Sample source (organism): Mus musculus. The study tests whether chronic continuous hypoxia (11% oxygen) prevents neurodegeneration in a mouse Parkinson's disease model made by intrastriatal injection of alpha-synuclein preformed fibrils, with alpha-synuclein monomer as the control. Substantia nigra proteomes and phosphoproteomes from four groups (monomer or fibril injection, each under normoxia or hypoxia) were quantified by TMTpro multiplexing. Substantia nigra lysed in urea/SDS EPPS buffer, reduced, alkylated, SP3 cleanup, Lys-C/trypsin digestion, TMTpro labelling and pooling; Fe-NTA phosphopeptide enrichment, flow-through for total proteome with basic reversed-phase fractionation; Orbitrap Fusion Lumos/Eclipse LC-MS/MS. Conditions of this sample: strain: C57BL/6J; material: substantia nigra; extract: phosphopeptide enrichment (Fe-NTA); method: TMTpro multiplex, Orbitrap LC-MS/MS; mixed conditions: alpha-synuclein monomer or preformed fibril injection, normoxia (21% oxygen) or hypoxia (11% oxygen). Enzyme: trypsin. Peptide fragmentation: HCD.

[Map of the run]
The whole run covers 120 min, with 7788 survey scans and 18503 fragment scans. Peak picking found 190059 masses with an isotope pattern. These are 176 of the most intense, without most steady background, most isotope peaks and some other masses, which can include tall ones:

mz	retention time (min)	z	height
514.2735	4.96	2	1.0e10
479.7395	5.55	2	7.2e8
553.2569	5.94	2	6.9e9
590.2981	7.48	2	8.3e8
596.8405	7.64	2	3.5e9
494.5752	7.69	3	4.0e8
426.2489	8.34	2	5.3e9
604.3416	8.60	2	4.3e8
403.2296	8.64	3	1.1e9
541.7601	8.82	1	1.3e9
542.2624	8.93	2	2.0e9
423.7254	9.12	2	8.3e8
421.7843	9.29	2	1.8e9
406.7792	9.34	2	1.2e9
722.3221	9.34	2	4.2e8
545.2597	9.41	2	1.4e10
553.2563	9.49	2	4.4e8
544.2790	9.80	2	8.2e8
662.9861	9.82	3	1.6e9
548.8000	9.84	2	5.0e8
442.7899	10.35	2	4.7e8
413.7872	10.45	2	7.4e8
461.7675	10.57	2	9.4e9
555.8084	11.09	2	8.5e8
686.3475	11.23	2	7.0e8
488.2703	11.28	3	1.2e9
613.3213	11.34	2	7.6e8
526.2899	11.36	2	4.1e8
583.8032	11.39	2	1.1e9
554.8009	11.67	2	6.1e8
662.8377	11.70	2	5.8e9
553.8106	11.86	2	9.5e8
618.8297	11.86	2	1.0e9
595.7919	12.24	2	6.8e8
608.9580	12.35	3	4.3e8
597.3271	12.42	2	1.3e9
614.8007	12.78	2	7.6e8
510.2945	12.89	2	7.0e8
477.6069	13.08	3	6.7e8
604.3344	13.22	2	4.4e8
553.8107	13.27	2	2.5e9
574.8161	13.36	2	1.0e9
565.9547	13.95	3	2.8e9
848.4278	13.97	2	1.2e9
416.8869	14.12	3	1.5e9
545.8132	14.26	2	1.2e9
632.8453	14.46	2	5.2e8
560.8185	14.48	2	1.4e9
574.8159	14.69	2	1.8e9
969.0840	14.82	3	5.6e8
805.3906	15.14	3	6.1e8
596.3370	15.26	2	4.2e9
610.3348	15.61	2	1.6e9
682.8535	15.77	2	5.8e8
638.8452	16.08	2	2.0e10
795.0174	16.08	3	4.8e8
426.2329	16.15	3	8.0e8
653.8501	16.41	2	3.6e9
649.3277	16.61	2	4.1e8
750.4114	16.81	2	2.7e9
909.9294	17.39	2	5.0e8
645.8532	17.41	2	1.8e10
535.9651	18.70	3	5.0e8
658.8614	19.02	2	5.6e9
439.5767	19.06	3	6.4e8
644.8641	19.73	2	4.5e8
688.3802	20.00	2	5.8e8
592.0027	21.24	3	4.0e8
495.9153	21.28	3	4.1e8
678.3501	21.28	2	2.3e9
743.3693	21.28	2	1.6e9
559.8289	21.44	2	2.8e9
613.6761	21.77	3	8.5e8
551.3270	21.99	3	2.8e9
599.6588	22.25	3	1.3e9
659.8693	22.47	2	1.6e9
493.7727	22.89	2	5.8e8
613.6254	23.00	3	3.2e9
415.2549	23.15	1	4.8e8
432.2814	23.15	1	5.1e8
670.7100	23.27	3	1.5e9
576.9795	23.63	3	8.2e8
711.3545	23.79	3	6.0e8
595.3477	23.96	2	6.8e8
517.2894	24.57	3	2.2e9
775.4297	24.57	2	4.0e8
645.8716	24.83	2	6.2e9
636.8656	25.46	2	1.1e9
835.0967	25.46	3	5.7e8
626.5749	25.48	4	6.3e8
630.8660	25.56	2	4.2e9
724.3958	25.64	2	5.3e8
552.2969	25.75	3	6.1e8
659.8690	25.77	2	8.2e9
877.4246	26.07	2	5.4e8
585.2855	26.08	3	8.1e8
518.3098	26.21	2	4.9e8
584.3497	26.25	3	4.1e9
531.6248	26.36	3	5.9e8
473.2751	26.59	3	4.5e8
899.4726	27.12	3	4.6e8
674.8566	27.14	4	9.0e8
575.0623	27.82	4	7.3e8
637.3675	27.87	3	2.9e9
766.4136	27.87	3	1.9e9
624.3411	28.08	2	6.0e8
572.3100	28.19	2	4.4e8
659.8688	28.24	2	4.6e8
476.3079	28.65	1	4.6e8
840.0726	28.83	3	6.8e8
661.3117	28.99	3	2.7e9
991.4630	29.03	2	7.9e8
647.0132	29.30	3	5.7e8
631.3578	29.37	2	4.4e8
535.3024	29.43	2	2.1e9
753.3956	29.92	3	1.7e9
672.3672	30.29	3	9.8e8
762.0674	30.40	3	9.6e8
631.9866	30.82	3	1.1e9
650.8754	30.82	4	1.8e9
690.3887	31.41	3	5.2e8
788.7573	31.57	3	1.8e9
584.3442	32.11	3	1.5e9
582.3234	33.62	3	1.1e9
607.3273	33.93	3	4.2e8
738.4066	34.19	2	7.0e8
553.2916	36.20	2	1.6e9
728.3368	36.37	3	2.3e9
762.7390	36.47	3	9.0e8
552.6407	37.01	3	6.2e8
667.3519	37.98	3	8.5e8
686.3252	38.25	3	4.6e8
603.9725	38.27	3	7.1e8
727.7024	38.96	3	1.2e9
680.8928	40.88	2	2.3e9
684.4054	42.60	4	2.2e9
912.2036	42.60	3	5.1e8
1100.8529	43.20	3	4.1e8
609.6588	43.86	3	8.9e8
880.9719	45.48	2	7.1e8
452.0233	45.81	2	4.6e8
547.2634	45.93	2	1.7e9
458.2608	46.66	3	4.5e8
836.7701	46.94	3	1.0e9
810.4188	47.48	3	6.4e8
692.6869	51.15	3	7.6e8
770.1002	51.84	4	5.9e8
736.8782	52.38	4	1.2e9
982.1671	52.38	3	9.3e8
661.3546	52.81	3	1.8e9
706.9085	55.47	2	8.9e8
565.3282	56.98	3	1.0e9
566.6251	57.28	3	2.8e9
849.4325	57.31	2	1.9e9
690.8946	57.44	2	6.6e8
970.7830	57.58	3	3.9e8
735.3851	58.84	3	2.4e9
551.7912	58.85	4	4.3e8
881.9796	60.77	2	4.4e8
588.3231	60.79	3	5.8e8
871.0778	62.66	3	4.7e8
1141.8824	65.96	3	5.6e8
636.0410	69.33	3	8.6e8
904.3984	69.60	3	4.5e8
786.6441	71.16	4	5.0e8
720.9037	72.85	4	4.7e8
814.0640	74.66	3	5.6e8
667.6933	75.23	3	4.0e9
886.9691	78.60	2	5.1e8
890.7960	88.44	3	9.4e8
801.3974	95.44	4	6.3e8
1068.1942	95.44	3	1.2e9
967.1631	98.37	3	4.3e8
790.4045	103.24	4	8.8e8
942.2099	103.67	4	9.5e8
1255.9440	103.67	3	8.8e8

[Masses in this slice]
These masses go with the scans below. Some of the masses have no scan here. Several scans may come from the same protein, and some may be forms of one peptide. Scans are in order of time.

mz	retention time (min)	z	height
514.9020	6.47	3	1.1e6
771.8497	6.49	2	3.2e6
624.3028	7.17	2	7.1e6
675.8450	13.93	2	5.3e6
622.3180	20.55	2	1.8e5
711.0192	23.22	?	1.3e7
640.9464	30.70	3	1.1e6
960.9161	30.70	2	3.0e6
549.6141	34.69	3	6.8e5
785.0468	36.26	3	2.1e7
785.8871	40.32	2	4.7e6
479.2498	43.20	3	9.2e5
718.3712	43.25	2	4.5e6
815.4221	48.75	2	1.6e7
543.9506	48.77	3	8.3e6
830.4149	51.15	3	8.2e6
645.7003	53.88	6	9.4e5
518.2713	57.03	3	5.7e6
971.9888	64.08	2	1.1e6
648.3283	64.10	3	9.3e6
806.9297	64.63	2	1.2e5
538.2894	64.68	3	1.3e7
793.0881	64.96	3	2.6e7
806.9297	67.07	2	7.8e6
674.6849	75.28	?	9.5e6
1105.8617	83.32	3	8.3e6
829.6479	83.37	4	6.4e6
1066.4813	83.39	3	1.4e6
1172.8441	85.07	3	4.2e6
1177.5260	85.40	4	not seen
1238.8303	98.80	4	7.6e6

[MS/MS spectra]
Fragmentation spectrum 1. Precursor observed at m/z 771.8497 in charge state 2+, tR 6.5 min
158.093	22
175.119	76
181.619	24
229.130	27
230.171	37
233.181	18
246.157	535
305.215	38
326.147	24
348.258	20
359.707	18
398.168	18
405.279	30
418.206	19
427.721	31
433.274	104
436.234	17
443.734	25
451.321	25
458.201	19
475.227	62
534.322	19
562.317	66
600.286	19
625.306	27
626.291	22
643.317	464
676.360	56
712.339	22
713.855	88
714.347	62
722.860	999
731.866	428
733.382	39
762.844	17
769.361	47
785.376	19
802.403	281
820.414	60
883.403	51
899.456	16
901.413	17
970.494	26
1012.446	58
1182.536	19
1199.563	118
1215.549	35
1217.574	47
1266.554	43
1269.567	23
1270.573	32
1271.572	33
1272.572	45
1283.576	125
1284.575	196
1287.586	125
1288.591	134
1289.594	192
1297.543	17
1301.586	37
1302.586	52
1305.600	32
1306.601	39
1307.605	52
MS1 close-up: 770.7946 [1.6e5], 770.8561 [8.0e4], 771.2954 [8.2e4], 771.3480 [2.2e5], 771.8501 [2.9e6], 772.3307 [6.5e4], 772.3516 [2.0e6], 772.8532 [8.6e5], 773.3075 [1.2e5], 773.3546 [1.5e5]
Explained peaks:
* 158.093 = y1-NH3
* 175.119 = y1
* 229.130 = y2-NH3
* 246.157 = y2
* 305.215 = intact tag
* 398.168 = internal-PAGGD
* 405.279 = a1
* 418.206 = y4
* 433.274 = b1
* 458.201 = y5-NH3
* 475.227 = y5
* 534.322 = a2
* 562.317 = b2
* 625.306 = y7-H2O
* 626.291 = y7-NH3
* 643.317 = y7
* 676.360 = b3
* 712.339 = y8-H3PO4
* 722.860 = prec-H3PO4++
* 733.382 = b4
* 762.844 = prec-H2O++
* 769.361 = y9-H3PO4
* 802.403 = b5-H3PO4
* 883.403 = y10-H3PO4
* 899.456 = b6-H3PO4
* 970.494 = b7-H3PO4
* 1012.446 = y11-H3PO4
* 1199.563 = b10-H3PO4
* 1297.543 = b10
Sequence: [TMTpro]-QENGS[Phospho]PAGGDAR (almost certain)
Protein: Acyl-CoA:lysophosphatidylglycerol acyltransferase 1 (Lpgat1, Q91YX5)

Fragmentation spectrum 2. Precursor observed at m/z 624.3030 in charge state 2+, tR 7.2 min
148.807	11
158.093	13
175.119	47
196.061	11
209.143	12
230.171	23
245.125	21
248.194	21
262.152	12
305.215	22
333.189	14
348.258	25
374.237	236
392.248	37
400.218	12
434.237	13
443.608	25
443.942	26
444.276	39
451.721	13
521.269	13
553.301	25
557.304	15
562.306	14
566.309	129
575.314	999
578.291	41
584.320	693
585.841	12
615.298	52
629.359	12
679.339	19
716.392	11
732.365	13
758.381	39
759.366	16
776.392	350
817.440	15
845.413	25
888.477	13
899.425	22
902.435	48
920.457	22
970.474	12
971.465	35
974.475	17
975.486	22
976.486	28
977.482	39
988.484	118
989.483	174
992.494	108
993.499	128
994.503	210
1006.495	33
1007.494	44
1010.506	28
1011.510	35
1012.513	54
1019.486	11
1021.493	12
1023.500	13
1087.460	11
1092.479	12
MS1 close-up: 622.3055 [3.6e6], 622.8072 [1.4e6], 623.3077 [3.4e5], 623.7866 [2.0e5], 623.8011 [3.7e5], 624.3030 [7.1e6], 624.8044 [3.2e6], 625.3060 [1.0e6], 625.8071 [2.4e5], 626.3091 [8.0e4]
Explained peaks:
* 158.093 = y1-NH3
* 175.119 = y1
* 245.125 = y2-NH3
* 262.152 = y2
* 305.215 = intact tag
* 333.189 = y3
* 434.237 = y4
* 521.269 = y5
* 575.314 = prec-H3PO4++
* 578.291 = y6
* 615.298 = prec-H2O++
* 629.359 = b4-H3PO4
* 679.339 = y7
* 716.392 = b5-H3PO4
* 758.381 = y8-H2O
* 759.366 = y8-NH3
* 776.392 = y8
* 817.440 = b6-H3PO4
* 888.477 = b7-H3PO4
Sequence: [TMTpro]-S[Phospho]PTGSTASR (almost certain)
Protein: CLIP-associating protein 1 (Clasp1, Q80TV8)

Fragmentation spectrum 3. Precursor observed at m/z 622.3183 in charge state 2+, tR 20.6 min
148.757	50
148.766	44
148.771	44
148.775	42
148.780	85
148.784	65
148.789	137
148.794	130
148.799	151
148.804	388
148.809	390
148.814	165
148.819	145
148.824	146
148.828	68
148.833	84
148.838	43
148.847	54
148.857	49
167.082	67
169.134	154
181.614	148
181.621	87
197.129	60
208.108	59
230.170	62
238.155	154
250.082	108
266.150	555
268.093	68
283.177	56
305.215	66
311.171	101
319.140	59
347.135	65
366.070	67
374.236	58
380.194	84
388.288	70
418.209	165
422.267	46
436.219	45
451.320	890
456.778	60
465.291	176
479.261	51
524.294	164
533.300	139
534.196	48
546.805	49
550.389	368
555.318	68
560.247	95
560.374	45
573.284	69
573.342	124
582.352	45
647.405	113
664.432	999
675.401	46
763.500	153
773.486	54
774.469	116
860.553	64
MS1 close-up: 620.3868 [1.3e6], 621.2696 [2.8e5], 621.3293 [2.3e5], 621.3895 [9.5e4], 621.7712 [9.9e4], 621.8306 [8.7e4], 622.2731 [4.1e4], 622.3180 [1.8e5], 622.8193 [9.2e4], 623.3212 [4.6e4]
Explained peaks:
* 305.215 = intact tag
* 311.171 = internal-PVN
* 366.070 = b3-H2O
* 422.267 = y5-NH3++
* 451.320 = y1
* 465.291 = y6-H3PO4++
* 550.389 = y2
* 647.405 = y3-NH3
* 664.432 = y3
* 763.500 = y4
* 860.553 = y5
Sequence: [Acetyl]-SSS[Phospho]PVNVK[TMTpro] (highly likely)
Protein: Heterogeneous nuclear ribonucleoprotein U (Hnrnpu, Q8VEK3)

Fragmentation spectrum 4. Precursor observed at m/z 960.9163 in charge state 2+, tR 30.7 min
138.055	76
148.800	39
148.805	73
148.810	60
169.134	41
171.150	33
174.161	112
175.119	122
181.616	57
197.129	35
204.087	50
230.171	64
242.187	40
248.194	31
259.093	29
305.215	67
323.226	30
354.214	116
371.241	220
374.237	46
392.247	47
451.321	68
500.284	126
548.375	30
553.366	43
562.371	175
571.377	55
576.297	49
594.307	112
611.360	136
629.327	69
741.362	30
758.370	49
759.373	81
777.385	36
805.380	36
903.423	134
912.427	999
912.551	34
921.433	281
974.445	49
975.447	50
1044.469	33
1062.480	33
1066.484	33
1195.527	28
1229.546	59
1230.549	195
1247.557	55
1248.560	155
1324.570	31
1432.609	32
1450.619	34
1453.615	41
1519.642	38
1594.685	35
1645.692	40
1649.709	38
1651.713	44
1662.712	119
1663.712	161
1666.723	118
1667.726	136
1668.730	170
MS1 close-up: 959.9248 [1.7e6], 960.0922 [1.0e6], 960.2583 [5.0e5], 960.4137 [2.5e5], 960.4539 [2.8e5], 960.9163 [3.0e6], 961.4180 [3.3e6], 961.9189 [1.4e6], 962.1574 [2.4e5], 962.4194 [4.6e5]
Explained peaks:
* 175.119 = y1
* 305.215 = intact tag
* 354.214 = y3-NH3
* 371.241 = y3
* 392.247 = b1
* 500.284 = y4
* 576.297 = b3-H2O
* 594.307 = b3
* 629.327 = y5
* 758.370 = y6
* 974.445 = y8
* 975.447 = y8 13C
* 1229.546 = y10-H3PO4
Sequence: [TMTpro]-SSDWS[Phospho]SEEEEPVR (highly likely); or [TMTpro]-SS[Phospho]DWSSEEEEPVR (less likely)
Localization is not certain.
Protein: Atlastin-1 (Atl1, Q8BH66)

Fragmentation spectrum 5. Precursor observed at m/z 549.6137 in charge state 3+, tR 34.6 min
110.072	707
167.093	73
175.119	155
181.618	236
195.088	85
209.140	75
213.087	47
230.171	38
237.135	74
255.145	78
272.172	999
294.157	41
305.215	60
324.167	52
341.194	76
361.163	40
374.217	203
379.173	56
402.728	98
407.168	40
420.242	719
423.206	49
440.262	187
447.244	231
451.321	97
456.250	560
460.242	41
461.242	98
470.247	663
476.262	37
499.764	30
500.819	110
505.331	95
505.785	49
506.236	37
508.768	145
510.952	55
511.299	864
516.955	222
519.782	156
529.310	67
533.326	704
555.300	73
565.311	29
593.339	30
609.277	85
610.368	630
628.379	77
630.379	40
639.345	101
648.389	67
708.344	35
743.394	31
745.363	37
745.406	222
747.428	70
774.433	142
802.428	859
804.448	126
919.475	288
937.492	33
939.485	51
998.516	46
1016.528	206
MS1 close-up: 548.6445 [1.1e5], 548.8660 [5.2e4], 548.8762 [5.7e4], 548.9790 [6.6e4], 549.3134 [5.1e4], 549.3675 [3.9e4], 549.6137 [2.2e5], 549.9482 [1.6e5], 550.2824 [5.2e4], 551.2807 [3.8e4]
Explained peaks:
* 110.072 = imm. H
* 167.093 = internal-GH-CO
* 175.119 = y1
* 195.088 = internal-GH
* 209.140 = internal-HV-CO
* 213.087 = internal-PD
* 237.135 = internal-HV
* 255.145 = y2-NH3
* 272.172 = y2
* 294.157 = internal-GHV
* 305.215 = intact tag
* 341.194 = y3-H3PO4
* 374.217 = y7-H3PO4++
* 402.728 = y8-H3PO4++
* 407.168 = internal-PDGH
* 420.242 = b1
* 423.206 = y7++
* 440.262 = y4-H3PO4
* 460.242 = y9-H3PO4++
* 461.242 = b6-H2O++
* 470.247 = b6++
* 505.331 = a2
* 506.236 = internal-PDGHV
* 508.768 = y10-H3PO4++
* 511.299 = y5-H3PO4
* 516.955 = prec-H3PO4+++
* 519.782 = b7++
* 533.326 = b2
* 555.300 = b8++
* 565.311 = y11-H3PO4++
* 609.277 = y5
* 610.368 = y6-H3PO4
* 630.379 = b3
* 639.345 = b10-H3PO4++
* 708.344 = y6
* 745.406 = b4
* 747.428 = y7-H3PO4
* 774.433 = a5
* 802.428 = b5
* 804.448 = y8-H3PO4
* 919.475 = y9-H3PO4
* 939.485 = b6
* 1016.528 = y10-H3PO4
Sequence: [TMTpro]-DLPDGHVAVS[Phospho]PR (almost certain)
Protein: Isoform 10 of Calmodulin-regulated spectrin-associated protein 3 (Camsap3, Q80VC9-10)

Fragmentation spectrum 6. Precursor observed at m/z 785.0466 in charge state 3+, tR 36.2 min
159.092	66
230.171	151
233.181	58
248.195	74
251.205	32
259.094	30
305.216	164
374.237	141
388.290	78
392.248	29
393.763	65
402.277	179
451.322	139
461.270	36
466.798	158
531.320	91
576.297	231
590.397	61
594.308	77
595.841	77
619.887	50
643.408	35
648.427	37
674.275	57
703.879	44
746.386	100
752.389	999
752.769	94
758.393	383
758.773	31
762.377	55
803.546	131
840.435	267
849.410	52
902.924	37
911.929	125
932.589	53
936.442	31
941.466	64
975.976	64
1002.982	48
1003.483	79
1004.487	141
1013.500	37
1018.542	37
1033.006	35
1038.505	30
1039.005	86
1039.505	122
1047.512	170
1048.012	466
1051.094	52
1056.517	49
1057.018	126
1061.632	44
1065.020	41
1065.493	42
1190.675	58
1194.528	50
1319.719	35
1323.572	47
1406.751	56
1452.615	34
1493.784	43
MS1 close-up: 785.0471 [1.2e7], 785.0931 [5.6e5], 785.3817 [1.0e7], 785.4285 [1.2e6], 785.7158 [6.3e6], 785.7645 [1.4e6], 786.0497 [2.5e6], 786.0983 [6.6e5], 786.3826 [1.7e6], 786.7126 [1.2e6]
Relative to scan 4, this peptide measures about 432.30 Da heavier. Moved by the same mass: scan 4's y3 to 803.546 (y4 here), y4 to 932.589 (y5 here), y5 to 1061.632 (y6 here), y6 to 1190.675 (y7 here), y8 to 1406.751 (y9 here).
Explained peaks:
* 159.092 = imm. W
* 259.094 = internal-EE
* 305.216 = intact tag
* 393.763 = y4-NH3++
* 402.277 = y4++
* 451.322 = y1
* 461.270 = b2-H3PO4
* 466.798 = y5++
* 531.320 = y6++
* 576.297 = b3-H3PO4
* 590.397 = y2-NH3
* 595.841 = y7++
* 674.275 = b3
* 703.879 = y9++
* 752.389 = prec-H3PO4+++
* 762.377 = b4-H3PO4
* 803.546 = y4
* 840.435 = y11++
* 849.410 = b5-H3PO4
* 902.924 = b13-H3PO4++
* 932.589 = y5
* 936.442 = b6-H3PO4
* 941.466 = y13++
* 1061.632 = y6
* 1065.493 = b7-H3PO4
* 1190.675 = y7
* 1194.528 = b8-H3PO4
* 1319.719 = y8
* 1323.572 = b9-H3PO4
* 1406.751 = y9
* 1452.615 = b10-H3PO4
* 1493.784 = y10
Sequence: [TMTpro]-S[Phospho]SDWSSEEEEPVRK[TMTpro] (more likely than not); or [TMTpro]-SS[Phospho]DWSSEEEEPVRK[TMTpro] (less likely)
Localization is not certain.
Protein: Atlastin-1 (Atl1, Q8BH66)

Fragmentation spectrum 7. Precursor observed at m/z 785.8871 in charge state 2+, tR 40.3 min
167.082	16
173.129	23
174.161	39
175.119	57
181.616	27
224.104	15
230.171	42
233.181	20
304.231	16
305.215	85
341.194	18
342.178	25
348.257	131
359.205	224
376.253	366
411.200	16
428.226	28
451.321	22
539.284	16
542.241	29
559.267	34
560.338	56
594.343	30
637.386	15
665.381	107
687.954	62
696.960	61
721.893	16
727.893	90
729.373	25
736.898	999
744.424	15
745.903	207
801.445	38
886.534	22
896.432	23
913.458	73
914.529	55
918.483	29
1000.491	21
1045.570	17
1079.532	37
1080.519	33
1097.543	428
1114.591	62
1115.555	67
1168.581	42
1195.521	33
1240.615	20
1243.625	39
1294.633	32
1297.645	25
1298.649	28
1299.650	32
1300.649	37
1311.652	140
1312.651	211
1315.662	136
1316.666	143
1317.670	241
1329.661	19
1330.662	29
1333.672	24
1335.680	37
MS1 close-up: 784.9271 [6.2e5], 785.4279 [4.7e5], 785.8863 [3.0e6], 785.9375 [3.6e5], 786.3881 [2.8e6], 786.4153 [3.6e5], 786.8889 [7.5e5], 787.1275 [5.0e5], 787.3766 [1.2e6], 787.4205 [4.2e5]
Explained peaks:
* 175.119 = y1
* 305.215 = intact tag
* 341.194 = y3-H2O
* 342.178 = y3-NH3
* 348.257 = a1
* 359.205 = y3
* 376.253 = b1
* 428.226 = y4-H3PO4
* 539.284 = internal-PSPSGL
* 559.267 = y5-H3PO4
* 560.338 = b3
* 729.373 = y7-H3PO4
* 736.898 = prec-H3PO4++
* 744.424 = b5
* 801.445 = b6
* 886.534 = a7
* 913.458 = y9-H3PO4
* 914.529 = b7
* 1000.491 = y10-H3PO4
* 1045.570 = b8
* 1097.543 = y11-H3PO4
* 1114.591 = b9-H3PO4
* 1195.521 = y11
Sequence: [TMTpro]-APSPSGLMS[Phospho]PSR (almost certain)
Protein: Isoform 10 of Calmodulin-regulated spectrin-associated protein 3 (Camsap3, Q80VC9-10) (or a close relative)

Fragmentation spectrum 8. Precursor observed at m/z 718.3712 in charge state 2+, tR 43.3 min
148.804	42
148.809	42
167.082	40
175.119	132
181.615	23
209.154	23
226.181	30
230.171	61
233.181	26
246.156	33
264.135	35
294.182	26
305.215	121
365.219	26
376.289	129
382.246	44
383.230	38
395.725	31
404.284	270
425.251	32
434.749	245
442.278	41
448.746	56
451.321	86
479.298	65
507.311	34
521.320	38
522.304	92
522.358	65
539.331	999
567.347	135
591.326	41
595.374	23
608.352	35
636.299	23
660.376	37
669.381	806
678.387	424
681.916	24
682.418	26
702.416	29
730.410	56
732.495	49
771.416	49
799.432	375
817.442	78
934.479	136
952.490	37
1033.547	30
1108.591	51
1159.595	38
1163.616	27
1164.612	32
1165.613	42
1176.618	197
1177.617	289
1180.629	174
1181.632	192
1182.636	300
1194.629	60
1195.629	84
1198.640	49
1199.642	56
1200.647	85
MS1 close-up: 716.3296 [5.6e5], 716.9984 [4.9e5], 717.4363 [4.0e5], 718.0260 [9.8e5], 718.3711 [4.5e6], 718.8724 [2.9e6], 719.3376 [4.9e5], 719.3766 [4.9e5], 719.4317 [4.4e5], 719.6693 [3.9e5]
Explained peaks:
* 175.119 = y1
* 246.156 = y2
* 294.182 = internal-PPV
* 305.215 = intact tag
* 365.219 = internal-PPVA
* 376.289 = a1
* 404.284 = b1
* 425.251 = y4-NH3
* 442.278 = y4
* 522.304 = y5-NH3
* 539.331 = y5
* 567.347 = b2
* 608.352 = y6-H3PO4
* 669.381 = prec-H3PO4++
* 702.416 = a3
* 730.410 = b3
* 771.416 = y7-H3PO4
* 799.432 = b4-H3PO4
* 934.479 = y8-H3PO4
Sequence: [TMTpro]-VYYS[Phospho]PPVAR (almost certain)
Protein: Microtubule cross-linking factor 2 (Mtcl2, E1U8D0)

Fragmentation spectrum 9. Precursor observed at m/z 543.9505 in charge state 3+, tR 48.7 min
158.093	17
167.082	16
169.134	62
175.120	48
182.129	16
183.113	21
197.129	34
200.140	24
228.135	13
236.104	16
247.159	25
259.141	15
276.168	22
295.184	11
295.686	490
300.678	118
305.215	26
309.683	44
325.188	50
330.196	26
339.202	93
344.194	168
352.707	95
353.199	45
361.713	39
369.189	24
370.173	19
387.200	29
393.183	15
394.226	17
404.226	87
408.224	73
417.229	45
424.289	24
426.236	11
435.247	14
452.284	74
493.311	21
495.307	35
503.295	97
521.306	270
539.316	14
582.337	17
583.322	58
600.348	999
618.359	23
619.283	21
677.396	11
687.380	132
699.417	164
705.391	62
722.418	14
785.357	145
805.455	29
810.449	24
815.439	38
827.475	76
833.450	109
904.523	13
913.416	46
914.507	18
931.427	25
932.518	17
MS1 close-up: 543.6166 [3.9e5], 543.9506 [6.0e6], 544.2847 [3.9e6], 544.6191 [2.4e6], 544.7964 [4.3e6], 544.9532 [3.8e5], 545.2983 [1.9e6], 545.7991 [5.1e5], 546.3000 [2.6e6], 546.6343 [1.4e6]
Explained peaks:
* 158.093 = y1-NH3
* 169.134 = internal-VP-CO
* 175.120 = y1
* 197.129 = internal-VP
* 200.140 = internal-QV-CO
* 228.135 = internal-QV
* 259.141 = y2-NH3
* 276.168 = y2
* 300.678 = y5++
* 305.215 = intact tag
* 325.188 = internal-QVP
* 387.200 = y3-NH3
* 404.226 = y3
* 424.289 = a1
* 426.236 = internal-PVQT
* 452.284 = b1
* 503.295 = y4
* 521.306 = b2-H3PO4
* 582.337 = y5-H2O
* 583.322 = y5-NH3
* 600.348 = y5
* 618.359 = b3-H3PO4
* 619.283 = b2
* 699.417 = y6
* 705.391 = b4-H3PO4
* 785.357 = b4-H2O
* 810.449 = y7-NH3
* 827.475 = y7
* 833.450 = b5-H3PO4
* 913.416 = b5-H2O
* 914.507 = y8
* 931.427 = b5
* 932.518 = b6-H3PO4
Sequence: [TMTpro]-FS[Phospho]PSQVPVQTR (almost certain)
Protein: Isoform 10 of Calmodulin-regulated spectrin-associated protein 3 (Camsap3, Q80VC9-10) (or a close relative)

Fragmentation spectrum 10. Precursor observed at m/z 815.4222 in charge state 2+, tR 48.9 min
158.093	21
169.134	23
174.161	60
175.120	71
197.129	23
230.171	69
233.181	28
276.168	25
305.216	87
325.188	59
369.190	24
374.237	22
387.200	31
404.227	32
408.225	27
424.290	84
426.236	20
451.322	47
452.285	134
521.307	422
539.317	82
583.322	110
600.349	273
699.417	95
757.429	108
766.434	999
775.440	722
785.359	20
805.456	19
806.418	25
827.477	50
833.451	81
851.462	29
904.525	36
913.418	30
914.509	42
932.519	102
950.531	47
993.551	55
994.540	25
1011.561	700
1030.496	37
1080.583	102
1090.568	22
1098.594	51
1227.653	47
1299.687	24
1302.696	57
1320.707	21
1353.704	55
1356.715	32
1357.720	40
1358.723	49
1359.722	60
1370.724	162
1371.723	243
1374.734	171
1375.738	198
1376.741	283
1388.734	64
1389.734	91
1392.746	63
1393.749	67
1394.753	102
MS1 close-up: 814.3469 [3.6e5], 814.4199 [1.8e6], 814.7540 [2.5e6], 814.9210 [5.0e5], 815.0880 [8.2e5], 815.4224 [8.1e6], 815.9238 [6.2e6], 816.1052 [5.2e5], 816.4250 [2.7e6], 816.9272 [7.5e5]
The same neutral mass as scan 9, at another charge and at about the same time. Shared peaks include that scan's b1, y1, y2, y3, y5, y6, y7 and y8.
Explained peaks:
* 158.093 = y1-NH3
* 169.134 = internal-VP-CO
* 175.120 = y1
* 197.129 = internal-VP
* 276.168 = y2
* 305.216 = intact tag
* 325.188 = internal-QVP
* 387.200 = y3-NH3
* 404.227 = y3
* 424.290 = a1
* 426.236 = internal-PVQT
* 452.285 = b1
* 521.307 = b2-H3PO4
* 583.322 = y5-NH3
* 600.349 = y5
* 699.417 = y6
* 766.434 = prec-H3PO4++
* 785.359 = b4-H2O
* 806.418 = prec-H2O++
* 827.477 = y7
* 833.451 = b5-H3PO4
* 913.418 = b5-H2O
* 914.509 = y8
* 932.519 = b6-H3PO4
* 993.551 = y9-H2O
* 994.540 = y9-NH3
* 1011.561 = y9
* 1030.496 = b6
* 1080.583 = y10-H3PO4
Sequence: [TMTpro]-FS[Phospho]PSQVPVQTR (almost certain)
Protein: Isoform 10 of Calmodulin-regulated spectrin-associated protein 3 (Camsap3, Q80VC9-10) (or a close relative)

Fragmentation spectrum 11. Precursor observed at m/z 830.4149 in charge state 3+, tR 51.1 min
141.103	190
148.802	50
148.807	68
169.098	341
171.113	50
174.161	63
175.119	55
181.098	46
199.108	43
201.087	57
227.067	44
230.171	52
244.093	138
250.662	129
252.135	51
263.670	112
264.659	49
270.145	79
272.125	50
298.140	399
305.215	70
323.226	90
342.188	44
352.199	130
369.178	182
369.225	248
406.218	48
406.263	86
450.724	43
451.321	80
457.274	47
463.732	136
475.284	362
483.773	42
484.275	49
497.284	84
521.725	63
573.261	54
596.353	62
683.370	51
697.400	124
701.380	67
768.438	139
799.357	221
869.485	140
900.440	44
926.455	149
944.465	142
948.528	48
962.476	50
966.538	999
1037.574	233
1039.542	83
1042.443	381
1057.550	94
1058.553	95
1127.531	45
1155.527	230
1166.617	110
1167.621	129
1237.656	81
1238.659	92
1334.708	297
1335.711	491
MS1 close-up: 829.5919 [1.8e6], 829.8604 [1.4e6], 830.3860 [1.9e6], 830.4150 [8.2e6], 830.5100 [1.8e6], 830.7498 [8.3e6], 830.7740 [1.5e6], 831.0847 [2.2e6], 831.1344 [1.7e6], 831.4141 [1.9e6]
Explained peaks:
* 141.103 = internal-PA-CO
* 169.098 = internal-PA
* 171.113 = internal-PT-CO
* 175.119 = y1
* 181.098 = internal-PT-H2O
* 199.108 = internal-PT
* 201.087 = internal-AE
* 244.093 = internal-QD
* 252.135 = internal-APT-H2O
* 270.145 = internal-APT
* 272.125 = internal-AEA
* 298.140 = internal-PAE
* 305.215 = intact tag
* 352.199 = y3-NH3
* 369.178 = internal-PAEA
* 369.225 = y3
* 406.263 = b1
* 475.284 = b2-H3PO4
* 483.773 = y9++
* 484.275 = y9++ 13C
* 497.284 = y4
* 573.261 = b2
* 596.353 = y5
* 697.400 = y6
* 701.380 = b4-H3PO4
* 768.438 = y7
* 799.357 = b4
* 869.485 = y8
* 944.465 = b6-H3PO4
* 948.528 = y9-H2O
* 966.538 = y9
* 1037.574 = y10
* 1042.443 = b6
* 1057.550 = b7-H3PO4
* 1058.553 = b7-H3PO4 13C
* 1127.531 = a7
* 1155.527 = b7
* 1166.617 = y11
* 1167.621 = y11 13C
* 1237.656 = y12
* 1238.659 = y12 13C
* 1334.708 = y13
Sequence: [TMTpro]-TS[Phospho]PEQDLPAEAPTATVQPPR (almost certain)
Protein: Transporter (Slc6a5, B2RXV9)

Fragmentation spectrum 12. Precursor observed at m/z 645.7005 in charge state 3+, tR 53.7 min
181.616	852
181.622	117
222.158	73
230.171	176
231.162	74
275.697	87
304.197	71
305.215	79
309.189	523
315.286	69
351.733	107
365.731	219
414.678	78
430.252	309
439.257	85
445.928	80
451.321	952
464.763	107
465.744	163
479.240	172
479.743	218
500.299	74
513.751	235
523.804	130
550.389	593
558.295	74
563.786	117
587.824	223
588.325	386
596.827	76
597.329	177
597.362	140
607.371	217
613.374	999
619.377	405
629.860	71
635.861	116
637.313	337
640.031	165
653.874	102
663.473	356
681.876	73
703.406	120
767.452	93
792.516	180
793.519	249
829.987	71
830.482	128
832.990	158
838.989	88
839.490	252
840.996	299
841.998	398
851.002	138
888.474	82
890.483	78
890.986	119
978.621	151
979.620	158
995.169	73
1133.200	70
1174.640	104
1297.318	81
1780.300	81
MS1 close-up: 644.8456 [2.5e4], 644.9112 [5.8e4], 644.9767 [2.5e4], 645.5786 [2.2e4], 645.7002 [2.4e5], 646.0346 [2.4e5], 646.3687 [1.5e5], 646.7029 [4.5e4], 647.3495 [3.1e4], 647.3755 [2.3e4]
Explained peaks:
* 231.162 = b1++
* 275.697 = y2++
* 305.215 = intact tag
* 309.189 = b3-H3PO4++
* 365.731 = b4-H3PO4++
* 430.252 = b5-H3PO4++
* 451.321 = y1
* 479.240 = b5++
* 513.751 = b6-H2O++
* 550.389 = y2
* 587.824 = b8-H3PO4++
* 663.473 = y3
* 792.516 = y4
* 978.621 = y6
* 979.620 = y6 13C
* 1174.640 = b8-H3PO4
Sequence: [TMTpro]-RSS[Phospho]LESVELVK[TMTpro] (more likely than not); or [TMTpro]-RS[Phospho]SLESVELVK[TMTpro] (less likely)
Localization is not certain.
Protein: INSYN2B protein (Insyn2b, Q6GQV1)

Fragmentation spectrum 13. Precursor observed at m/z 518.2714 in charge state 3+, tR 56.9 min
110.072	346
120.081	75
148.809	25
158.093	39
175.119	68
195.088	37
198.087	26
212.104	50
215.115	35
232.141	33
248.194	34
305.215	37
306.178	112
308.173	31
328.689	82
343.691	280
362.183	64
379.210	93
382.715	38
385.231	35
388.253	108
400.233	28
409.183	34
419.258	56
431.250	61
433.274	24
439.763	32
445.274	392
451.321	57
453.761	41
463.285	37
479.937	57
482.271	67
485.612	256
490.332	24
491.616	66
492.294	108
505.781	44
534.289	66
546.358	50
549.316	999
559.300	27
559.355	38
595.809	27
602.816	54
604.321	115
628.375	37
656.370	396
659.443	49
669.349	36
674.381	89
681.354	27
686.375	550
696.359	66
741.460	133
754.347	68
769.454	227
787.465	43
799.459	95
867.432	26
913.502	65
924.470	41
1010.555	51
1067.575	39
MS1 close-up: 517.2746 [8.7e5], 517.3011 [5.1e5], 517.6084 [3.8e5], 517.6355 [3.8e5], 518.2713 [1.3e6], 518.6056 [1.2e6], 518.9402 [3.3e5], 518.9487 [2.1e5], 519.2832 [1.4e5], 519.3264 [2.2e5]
Explained peaks:
* 110.072 = imm. H
* 120.081 = imm. F
* 158.093 = y1-NH3
* 175.119 = y1
* 195.088 = internal-HG
* 212.104 = internal-PN
* 215.115 = y2-NH3
* 232.141 = y2
* 305.215 = intact tag
* 308.173 = internal-LHG
* 343.691 = y6++
* 362.183 = y3-NH3
* 379.210 = y3
* 400.233 = y7++
* 445.274 = b2-H3PO4
* 453.761 = b6-H3PO4++
* 482.271 = b7-H3PO4++
* 485.612 = prec-H3PO4+++
* 492.294 = y4
* 505.781 = y9++
* 534.289 = y10++
* 549.316 = y5
* 656.370 = b4-H3PO4
* 669.349 = y6-NH3
* 686.375 = y6
* 754.347 = b4
* 769.454 = b5-H3PO4
* 799.459 = y7
* 867.432 = b5
* 913.502 = y8
* 1010.555 = y9
* 1067.575 = y10
Sequence: [TMTpro]-T[Phospho]GPNLHGLFGR (almost certain)
Protein: Cytochrome c, somatic (Cycs, P62897)

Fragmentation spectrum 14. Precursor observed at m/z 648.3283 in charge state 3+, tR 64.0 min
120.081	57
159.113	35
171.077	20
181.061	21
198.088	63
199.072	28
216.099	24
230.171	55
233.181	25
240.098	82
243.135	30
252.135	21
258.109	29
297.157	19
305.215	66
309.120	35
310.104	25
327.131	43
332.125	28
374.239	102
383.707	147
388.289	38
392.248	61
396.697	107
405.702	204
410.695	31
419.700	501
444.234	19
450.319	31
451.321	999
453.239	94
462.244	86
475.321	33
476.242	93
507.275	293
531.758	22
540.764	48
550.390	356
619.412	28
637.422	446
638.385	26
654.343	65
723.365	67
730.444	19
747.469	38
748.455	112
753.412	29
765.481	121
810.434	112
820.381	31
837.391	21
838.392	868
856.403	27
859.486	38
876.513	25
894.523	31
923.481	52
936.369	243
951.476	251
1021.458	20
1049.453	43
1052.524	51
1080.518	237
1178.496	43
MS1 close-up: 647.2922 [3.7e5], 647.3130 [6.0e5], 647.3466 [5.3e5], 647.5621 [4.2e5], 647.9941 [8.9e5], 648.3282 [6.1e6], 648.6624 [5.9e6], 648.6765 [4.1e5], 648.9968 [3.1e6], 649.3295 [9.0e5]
Explained peaks:
* 120.081 = imm. F
* 198.088 = internal-QS-H2O
* 216.099 = internal-QS
* 240.098 = internal-EQ-H2O
* 243.135 = internal-LE
* 258.109 = internal-EQ
* 305.215 = intact tag
* 374.239 = y4-H2O++
* 392.248 = b1
* 451.321 = y1
* 507.275 = b2
* 550.390 = y2
* 619.412 = y3-H2O
* 637.422 = y3
* 654.343 = b3
* 723.365 = b4-H3PO4
* 747.469 = y4-H2O
* 748.455 = y4-NH3
* 765.481 = y4
* 838.392 = b5-H3PO4
* 876.513 = y5-H2O
* 894.523 = y5
* 936.369 = b5
* 951.476 = b6-H3PO4
* 1021.458 = a6
* 1049.453 = b6
* 1080.518 = b7-H3PO4
* 1178.496 = b7
Sequence: [TMTpro]-SDFS[Phospho]DLEQSVK[TMTpro] (almost certain)
Protein: Semaphorin-4D (Sema4d, O09126)

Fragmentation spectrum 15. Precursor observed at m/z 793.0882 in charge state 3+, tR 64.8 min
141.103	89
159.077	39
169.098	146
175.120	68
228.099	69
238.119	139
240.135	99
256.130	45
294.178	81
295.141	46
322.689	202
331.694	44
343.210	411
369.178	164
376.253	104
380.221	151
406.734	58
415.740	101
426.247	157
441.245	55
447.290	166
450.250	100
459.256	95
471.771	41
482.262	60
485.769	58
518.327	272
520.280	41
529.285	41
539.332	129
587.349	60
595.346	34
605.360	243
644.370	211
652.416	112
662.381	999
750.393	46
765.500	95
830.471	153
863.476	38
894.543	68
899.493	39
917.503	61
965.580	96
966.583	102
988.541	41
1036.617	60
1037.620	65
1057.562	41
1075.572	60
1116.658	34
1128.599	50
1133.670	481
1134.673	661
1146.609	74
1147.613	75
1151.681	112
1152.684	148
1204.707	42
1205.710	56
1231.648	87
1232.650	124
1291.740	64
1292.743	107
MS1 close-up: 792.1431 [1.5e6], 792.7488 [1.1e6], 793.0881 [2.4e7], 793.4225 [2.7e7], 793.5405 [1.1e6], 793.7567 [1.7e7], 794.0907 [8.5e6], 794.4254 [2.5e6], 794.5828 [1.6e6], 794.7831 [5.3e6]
Explained peaks:
* 141.103 = internal-PA-CO
* 159.077 = internal-AS
* 169.098 = internal-PA
* 175.120 = y1
* 238.119 = internal-PAS-H2O
* 240.135 = internal-APA
* 256.130 = internal-PAS
* 343.210 = y3
* 369.178 = internal-PAAE
* 376.253 = b1
* 426.247 = y4-H3PO4
* 447.290 = b2
* 482.262 = internal-PAAEI
* 518.327 = b3
* 539.332 = y5-H3PO4
* 587.349 = b4-H2O
* 595.346 = internal-PAAEIL
* 605.360 = b4
* 644.370 = b5-H2O
* 652.416 = y6-H3PO4
* 662.381 = b5
* 750.393 = y6
* 765.500 = y7-H3PO4
* 830.471 = b7
* 863.476 = y7
* 894.543 = y8-H3PO4
* 899.493 = b8-H2O
* 917.503 = b8
* 965.580 = y9-H3PO4
* 966.583 = y9-H3PO4 13C
* 988.541 = b9
* 1036.617 = y10-H3PO4
* 1037.620 = y10-H3PO4 13C
* 1057.562 = b10-H2O
* 1075.572 = b10
* 1128.599 = b11-H2O
* 1133.670 = y11-H3PO4
* 1134.673 = y11-H3PO4 13C
* 1146.609 = b11
* 1147.613 = b11 13C
* 1204.707 = y12-H3PO4
* 1205.710 = y12-H3PO4 13C
* 1231.648 = y11
* 1232.650 = y11 13C
* 1291.740 = y13-H3PO4
Sequence: [TMTpro]-AAASGPASASAPAAEILLT[Phospho]PAR (almost certain)
Protein: Integral membrane protein 2C (Itm2c, Q91VK4)

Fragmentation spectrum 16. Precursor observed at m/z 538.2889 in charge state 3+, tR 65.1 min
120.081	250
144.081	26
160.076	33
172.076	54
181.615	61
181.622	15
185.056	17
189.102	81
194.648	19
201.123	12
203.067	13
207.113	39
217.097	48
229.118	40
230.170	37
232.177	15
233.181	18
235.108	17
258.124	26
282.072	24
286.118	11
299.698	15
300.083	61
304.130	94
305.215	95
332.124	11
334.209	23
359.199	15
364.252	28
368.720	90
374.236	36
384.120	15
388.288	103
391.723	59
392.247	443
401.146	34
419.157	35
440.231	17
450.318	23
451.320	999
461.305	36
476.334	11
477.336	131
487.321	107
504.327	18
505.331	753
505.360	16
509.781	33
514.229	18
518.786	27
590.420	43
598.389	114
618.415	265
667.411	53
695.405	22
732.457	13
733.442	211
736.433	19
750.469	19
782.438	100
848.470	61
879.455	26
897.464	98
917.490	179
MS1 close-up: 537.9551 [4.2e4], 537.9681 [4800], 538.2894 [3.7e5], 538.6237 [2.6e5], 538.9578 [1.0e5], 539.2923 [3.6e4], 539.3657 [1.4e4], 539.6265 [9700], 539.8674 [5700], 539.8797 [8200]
Explained peaks:
* 120.081 = imm. F
* 201.123 = internal-LD-CO
* 229.118 = internal-LD
* 299.698 = y2++
* 305.215 = intact tag
* 334.209 = y3-H3PO4++
* 364.252 = a1
* 391.723 = y4-H3PO4++
* 392.247 = b1
* 451.320 = y1
* 477.336 = a2
* 487.321 = b2-H2O
* 505.331 = b2
* 590.420 = a3
* 598.389 = y2
* 618.415 = b3
* 667.411 = y3-H3PO4
* 733.442 = b4
* 782.438 = y4-H3PO4
* 848.470 = b5
* 897.464 = y5-H3PO4
* 917.490 = b6-H3PO4
Sequence: [TMTpro]-SILDDS[Phospho]FK[TMTpro] (almost certain)
Protein: Hephaestin (Heph, Q9Z0Z4)

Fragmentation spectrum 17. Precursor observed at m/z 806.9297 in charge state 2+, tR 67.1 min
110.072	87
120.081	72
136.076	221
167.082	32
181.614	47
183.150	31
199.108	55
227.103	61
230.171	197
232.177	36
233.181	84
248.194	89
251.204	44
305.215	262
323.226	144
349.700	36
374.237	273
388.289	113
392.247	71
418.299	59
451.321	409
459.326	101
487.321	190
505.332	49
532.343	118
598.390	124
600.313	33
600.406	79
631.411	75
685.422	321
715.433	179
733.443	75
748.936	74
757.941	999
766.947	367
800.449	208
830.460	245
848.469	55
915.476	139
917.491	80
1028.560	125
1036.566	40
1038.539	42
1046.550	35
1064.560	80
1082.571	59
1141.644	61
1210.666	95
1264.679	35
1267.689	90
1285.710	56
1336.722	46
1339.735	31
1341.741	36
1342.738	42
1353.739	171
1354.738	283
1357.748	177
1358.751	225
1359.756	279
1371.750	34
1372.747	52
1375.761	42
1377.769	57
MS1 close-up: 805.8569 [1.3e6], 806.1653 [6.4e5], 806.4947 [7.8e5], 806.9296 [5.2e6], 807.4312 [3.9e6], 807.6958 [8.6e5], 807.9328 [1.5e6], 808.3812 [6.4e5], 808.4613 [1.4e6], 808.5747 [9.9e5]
Explained peaks:
* 120.081 = imm. F
* 305.215 = intact tag
* 451.321 = y1
* 487.321 = b2-H3PO4
* 598.390 = y2
* 600.406 = b3-H3PO4
* 685.422 = y3
* 715.433 = b4-H3PO4
* 757.941 = prec-H3PO4++
* 800.449 = y4
* 830.460 = b5-H3PO4
* 915.476 = y5
* 917.491 = b6-H3PO4
* 1028.560 = y6
* 1064.560 = b7-H3PO4
* 1141.644 = y7
Sequence: [TMTpro]-S[Phospho]ILDDSFK[TMTpro] (almost certain)
Protein: Hephaestin (Heph, Q9Z0Z4)

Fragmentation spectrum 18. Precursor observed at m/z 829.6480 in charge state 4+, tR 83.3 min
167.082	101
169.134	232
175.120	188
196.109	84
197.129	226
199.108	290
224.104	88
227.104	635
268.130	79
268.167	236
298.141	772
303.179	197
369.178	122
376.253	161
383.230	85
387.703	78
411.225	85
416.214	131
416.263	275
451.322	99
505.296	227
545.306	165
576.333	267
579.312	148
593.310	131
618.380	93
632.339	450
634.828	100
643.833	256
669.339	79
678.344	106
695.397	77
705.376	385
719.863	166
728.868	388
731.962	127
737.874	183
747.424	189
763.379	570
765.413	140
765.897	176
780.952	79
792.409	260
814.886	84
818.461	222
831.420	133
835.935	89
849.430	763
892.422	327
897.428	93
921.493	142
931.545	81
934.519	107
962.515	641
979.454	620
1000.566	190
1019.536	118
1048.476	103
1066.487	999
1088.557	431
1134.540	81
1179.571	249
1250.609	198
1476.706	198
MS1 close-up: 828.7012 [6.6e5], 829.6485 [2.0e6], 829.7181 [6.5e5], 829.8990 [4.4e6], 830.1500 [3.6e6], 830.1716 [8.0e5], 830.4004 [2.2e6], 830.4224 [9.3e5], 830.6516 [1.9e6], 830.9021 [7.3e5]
Explained peaks:
* 169.134 = internal-PV-CO
* 175.120 = y1
* 197.129 = internal-PV
* 199.108 = internal-PT
* 227.104 = internal-PE
* 268.167 = internal-PVA
* 298.141 = internal-APE
* 303.179 = y3
* 369.178 = internal-APEA
* 376.253 = b1
* 411.225 = internal-PEAL
* 416.263 = y4
* 505.296 = b2
* 545.306 = y5
* 576.333 = b3
* 632.339 = y6
* 705.376 = b4
* 763.379 = y7
* 792.409 = b5
* 831.420 = b6-H2O
* 849.430 = b6
* 892.422 = y8
* 934.519 = a7
* 962.515 = b7
* 979.454 = y9
* 1019.536 = b8
* 1048.476 = y10-H2O
* 1066.487 = y10
* 1088.557 = b9-H3PO4
* 1179.571 = y11
* 1250.609 = y12
* 1476.706 = y14
Sequence: [TMTpro]-AEAESGLGS[Phospho]PTSTPVAPEALSSEMSELGAR (almost certain)
Protein: Isoform 10 of Calmodulin-regulated spectrin-associated protein 3 (Camsap3, Q80VC9-10) (or a close relative)

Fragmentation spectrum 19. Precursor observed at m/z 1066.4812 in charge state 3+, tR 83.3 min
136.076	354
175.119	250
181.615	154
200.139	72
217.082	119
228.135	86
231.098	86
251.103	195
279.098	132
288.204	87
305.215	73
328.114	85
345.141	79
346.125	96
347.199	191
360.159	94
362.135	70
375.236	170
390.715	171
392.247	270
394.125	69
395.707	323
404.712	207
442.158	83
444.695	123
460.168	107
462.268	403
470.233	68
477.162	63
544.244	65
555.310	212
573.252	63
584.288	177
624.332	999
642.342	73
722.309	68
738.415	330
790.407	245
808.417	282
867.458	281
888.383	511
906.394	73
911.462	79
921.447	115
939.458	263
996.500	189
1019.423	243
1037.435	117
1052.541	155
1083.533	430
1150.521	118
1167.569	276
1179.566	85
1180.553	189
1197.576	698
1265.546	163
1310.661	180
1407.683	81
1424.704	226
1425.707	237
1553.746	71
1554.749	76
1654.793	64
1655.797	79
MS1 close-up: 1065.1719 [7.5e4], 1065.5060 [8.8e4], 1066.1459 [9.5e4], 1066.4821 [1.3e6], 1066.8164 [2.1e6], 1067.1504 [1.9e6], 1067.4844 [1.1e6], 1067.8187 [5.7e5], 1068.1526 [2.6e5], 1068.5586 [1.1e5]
Explained peaks:
* 136.076 = imm. Y
* 175.119 = y1
* 200.139 = internal-NL-CO
* 217.082 = internal-DT
* 228.135 = internal-NL
* 231.098 = internal-TE
* 251.103 = internal-YS
* 279.098 = internal-DY
* 288.204 = y2
* 305.215 = intact tag
* 328.114 = internal-DTE-H2O
* 345.141 = internal-TEN
* 346.125 = internal-DTE
* 360.159 = internal-MLD
* 375.236 = y3
* 392.247 = b1
* 394.125 = internal-DYD
* 460.168 = internal-DTEN
* 462.268 = y4
* 544.244 = internal-PSMLD
* 555.310 = b2
* 624.332 = b3-H3PO4
* 722.309 = b3
* 738.415 = y6
* 808.417 = b5-H3PO4
* 867.458 = y7
* 888.383 = b5-H2O
* 906.394 = b5
* 939.458 = b6-H3PO4
* 996.500 = y8
* 1019.423 = b6-H2O
* 1037.435 = b6
* 1052.541 = b7-H3PO4
* 1083.533 = y9
* 1150.521 = b7
* 1167.569 = b8-H3PO4
* 1179.566 = y10-H2O
* 1180.553 = y10-NH3
* 1197.576 = y10
* 1265.546 = b8
* 1310.661 = y11
* 1407.683 = y12-NH3
* 1424.704 = y12
* 1425.707 = y12 13C
* 1553.746 = y13
* 1554.749 = y13 13C
* 1654.793 = y14
* 1655.797 = y14 13C
Sequence: [TMTpro]-SYS[Phospho]PSMLDYDTENLNSEEIYSSLR (almost certain)
Protein: CLIP-associating protein 1 (Clasp1, Q80TV8)

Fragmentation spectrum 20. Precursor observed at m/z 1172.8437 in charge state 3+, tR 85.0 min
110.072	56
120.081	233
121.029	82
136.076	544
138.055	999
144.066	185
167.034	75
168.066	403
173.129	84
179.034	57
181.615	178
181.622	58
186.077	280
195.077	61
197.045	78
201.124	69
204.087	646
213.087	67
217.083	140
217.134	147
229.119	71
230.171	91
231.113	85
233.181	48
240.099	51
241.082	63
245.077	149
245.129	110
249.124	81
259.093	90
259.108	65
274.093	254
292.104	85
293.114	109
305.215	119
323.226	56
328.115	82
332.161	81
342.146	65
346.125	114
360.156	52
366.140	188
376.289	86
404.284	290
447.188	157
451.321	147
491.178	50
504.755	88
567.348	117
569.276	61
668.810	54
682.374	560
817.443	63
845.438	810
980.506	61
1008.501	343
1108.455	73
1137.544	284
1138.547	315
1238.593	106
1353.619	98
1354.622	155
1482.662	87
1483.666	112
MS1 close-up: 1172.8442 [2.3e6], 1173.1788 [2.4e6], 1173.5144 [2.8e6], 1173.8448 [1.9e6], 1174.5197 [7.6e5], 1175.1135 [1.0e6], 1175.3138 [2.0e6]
Explained peaks:
* 120.081 = imm. F
* 136.076 = imm. Y
* 305.215 = intact tag
* 328.115 = internal-ETD-H2O
* 332.161 = internal-PFS
* 346.125 = internal-ETD
* 376.289 = a1
* 404.284 = b1
* 447.188 = internal-PFSD
* 567.348 = b2
* 682.374 = b3
* 817.443 = a4
* 845.438 = b4
* 980.506 = a5
* 1008.501 = b5
* 1108.455 = y11
* 1137.544 = b6
* 1138.547 = b6 13C
* 1238.593 = b7
* 1353.619 = b8
* 1354.622 = b8 13C
* 1482.662 = b9
* 1483.666 = b9 13C
Sequence: [TMTpro]-VYDYYETDEFTVEEYSAPFSDGSEQGNA (highly likely)
Protein: Pregnancy zone protein (Pzp, Q61838)

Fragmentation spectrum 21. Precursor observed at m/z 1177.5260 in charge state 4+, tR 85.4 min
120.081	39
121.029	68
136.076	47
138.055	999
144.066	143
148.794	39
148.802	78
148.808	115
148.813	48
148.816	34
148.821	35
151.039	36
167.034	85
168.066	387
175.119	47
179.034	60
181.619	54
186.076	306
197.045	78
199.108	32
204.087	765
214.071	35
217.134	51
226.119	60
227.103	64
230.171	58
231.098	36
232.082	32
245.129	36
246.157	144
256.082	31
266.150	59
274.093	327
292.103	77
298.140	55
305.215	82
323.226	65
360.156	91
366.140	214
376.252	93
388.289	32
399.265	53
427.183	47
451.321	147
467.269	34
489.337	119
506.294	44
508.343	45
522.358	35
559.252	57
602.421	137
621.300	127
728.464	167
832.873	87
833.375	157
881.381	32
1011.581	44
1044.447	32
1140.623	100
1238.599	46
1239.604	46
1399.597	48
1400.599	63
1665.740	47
Explained peaks:
* 120.081 = imm. F
* 136.076 = imm. Y
* 175.119 = y1
* 246.157 = y2
* 305.215 = intact tag
* 376.252 = b1
* 489.337 = b2
* 602.421 = b3
* 621.300 = y5
* 728.464 = b5-H3PO4
* 832.873 = y15++
* 833.375 = y15++ 13C
* 881.381 = y7
* 1011.581 = b8-H3PO4
* 1044.447 = y8
* 1140.623 = b9-H3PO4
* 1238.599 = b9
* 1239.604 = b9 13C
* 1399.597 = y12
* 1400.599 = y12 13C
Sequence: [TMTpro]-ALLGS[Phospho]PGEEPEAETEYSDPFDAQPQPPAPNSGYMEPYDAR (highly likely)
Protein: SH2 domain-containing adapter protein D (Shd, O88834)

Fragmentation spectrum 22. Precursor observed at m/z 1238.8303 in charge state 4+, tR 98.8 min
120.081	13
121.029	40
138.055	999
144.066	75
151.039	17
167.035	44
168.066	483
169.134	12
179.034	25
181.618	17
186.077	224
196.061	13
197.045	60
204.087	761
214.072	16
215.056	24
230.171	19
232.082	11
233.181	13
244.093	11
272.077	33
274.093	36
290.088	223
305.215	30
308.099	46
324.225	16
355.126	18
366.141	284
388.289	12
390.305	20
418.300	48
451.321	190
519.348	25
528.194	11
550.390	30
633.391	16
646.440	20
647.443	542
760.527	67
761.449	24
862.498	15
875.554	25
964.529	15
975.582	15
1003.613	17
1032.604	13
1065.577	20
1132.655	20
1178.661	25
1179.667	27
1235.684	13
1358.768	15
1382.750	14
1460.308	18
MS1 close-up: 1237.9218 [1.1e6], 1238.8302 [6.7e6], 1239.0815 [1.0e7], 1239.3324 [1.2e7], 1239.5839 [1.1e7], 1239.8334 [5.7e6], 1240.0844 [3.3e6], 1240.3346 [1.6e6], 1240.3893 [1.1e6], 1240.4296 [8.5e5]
Explained peaks: none made
Sequence: no confident match

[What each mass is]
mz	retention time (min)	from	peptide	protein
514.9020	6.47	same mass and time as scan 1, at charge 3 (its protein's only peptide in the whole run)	[TMTpro]-QENGS[Phospho]PAGGDAR	Lpgat1 (rests on one peptide)
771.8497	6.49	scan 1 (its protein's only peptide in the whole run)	[TMTpro]-QENGS[Phospho]PAGGDAR	Lpgat1 (rests on one peptide)
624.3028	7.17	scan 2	[TMTpro]-S[Phospho]PTGSTASR	Clasp1
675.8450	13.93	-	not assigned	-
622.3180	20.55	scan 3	[Acetyl]-SSS[Phospho]PVNVK[TMTpro]	Hnrnpu
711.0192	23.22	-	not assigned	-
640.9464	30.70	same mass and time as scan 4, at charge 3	[TMTpro]-SSDWS[Phospho]SEEEEPVR (site uncertain)	Atl1
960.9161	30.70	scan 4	[TMTpro]-SSDWS[Phospho]SEEEEPVR (site uncertain)	Atl1
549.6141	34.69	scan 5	[TMTpro]-DLPDGHVAVS[Phospho]PR	Camsap3
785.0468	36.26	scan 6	[TMTpro]-S[Phospho]SDWSSEEEEPVRK[TMTpro] (site uncertain)	Atl1
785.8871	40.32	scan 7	[TMTpro]-APSPSGLMS[Phospho]PSR	Camsap3 (or a close relative)
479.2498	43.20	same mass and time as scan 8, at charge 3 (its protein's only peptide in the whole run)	[TMTpro]-VYYS[Phospho]PPVAR	Mtcl2 (rests on one peptide)
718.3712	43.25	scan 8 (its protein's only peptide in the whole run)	[TMTpro]-VYYS[Phospho]PPVAR	Mtcl2 (rests on one peptide)
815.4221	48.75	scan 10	[TMTpro]-FS[Phospho]PSQVPVQTR	Camsap3 (or a close relative)
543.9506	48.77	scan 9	[TMTpro]-FS[Phospho]PSQVPVQTR	Camsap3 (or a close relative)
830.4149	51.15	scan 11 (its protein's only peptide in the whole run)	[TMTpro]-TS[Phospho]PEQDLPAEAPTATVQPPR	Slc6a5 (rests on one peptide)
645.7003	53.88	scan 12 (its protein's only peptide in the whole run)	[TMTpro]-RSS[Phospho]LESVELVK[TMTpro] (site uncertain)	Insyn2b (rests on one peptide)
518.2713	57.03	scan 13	[TMTpro]-T[Phospho]GPNLHGLFGR	Cycs
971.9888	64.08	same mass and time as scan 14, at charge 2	[TMTpro]-SDFS[Phospho]DLEQSVK[TMTpro]	Sema4d
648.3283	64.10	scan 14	[TMTpro]-SDFS[Phospho]DLEQSVK[TMTpro]	Sema4d
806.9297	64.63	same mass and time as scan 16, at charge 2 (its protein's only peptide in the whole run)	[TMTpro]-SILDDS[Phospho]FK[TMTpro]	Heph (rests on one peptide)
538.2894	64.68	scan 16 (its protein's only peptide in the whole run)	[TMTpro]-SILDDS[Phospho]FK[TMTpro]	Heph (rests on one peptide)
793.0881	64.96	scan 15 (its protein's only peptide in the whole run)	[TMTpro]-AAASGPASASAPAAEILLT[Phospho]PAR	Itm2c (rests on one peptide)
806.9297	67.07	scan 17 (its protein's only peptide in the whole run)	[TMTpro]-S[Phospho]ILDDSFK[TMTpro]	Heph (rests on one peptide)
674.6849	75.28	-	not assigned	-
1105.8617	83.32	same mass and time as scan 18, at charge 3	[TMTpro]-AEAESGLGS[Phospho]PTSTPVAPEALSSEMSELGAR	Camsap3 (or a close relative)
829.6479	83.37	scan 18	[TMTpro]-AEAESGLGS[Phospho]PTSTPVAPEALSSEMSELGAR	Camsap3 (or a close relative)
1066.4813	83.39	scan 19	[TMTpro]-SYS[Phospho]PSMLDYDTENLNSEEIYSSLR	Clasp1
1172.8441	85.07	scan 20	[TMTpro]-VYDYYETDEFTVEEYSAPFSDGSEQGNA	Pzp
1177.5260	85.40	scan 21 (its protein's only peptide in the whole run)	[TMTpro]-ALLGS[Phospho]PGEEPEAETEYSDPFDAQPQPPAPNSGYMEPYDAR	Shd (rests on one peptide)
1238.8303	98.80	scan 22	not assigned	-

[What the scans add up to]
- Scans 2 and 19: 2 peptides of CLIP-associating protein 1 (Clasp1, Q80TV8). These scans cover residues 572-580 and 1157-1180 of its 1535 residues.
- Scans 4 and 6: 2 peptides of Atlastin-1 (Atl1, Q8BH66). These scans cover residues 18-31 of its 558 residues.
- Scans 5, 7, 9, 10 and 18: 4 peptides of Isoform 10 of Calmodulin-regulated spectrin-associated protein 3 (Camsap3, Q80VC9-10). These scans cover residues 326-337, 579-608, 812-822 and 1076-1087 of its 1253 residues. 3 of the peptides could also come from a close relative.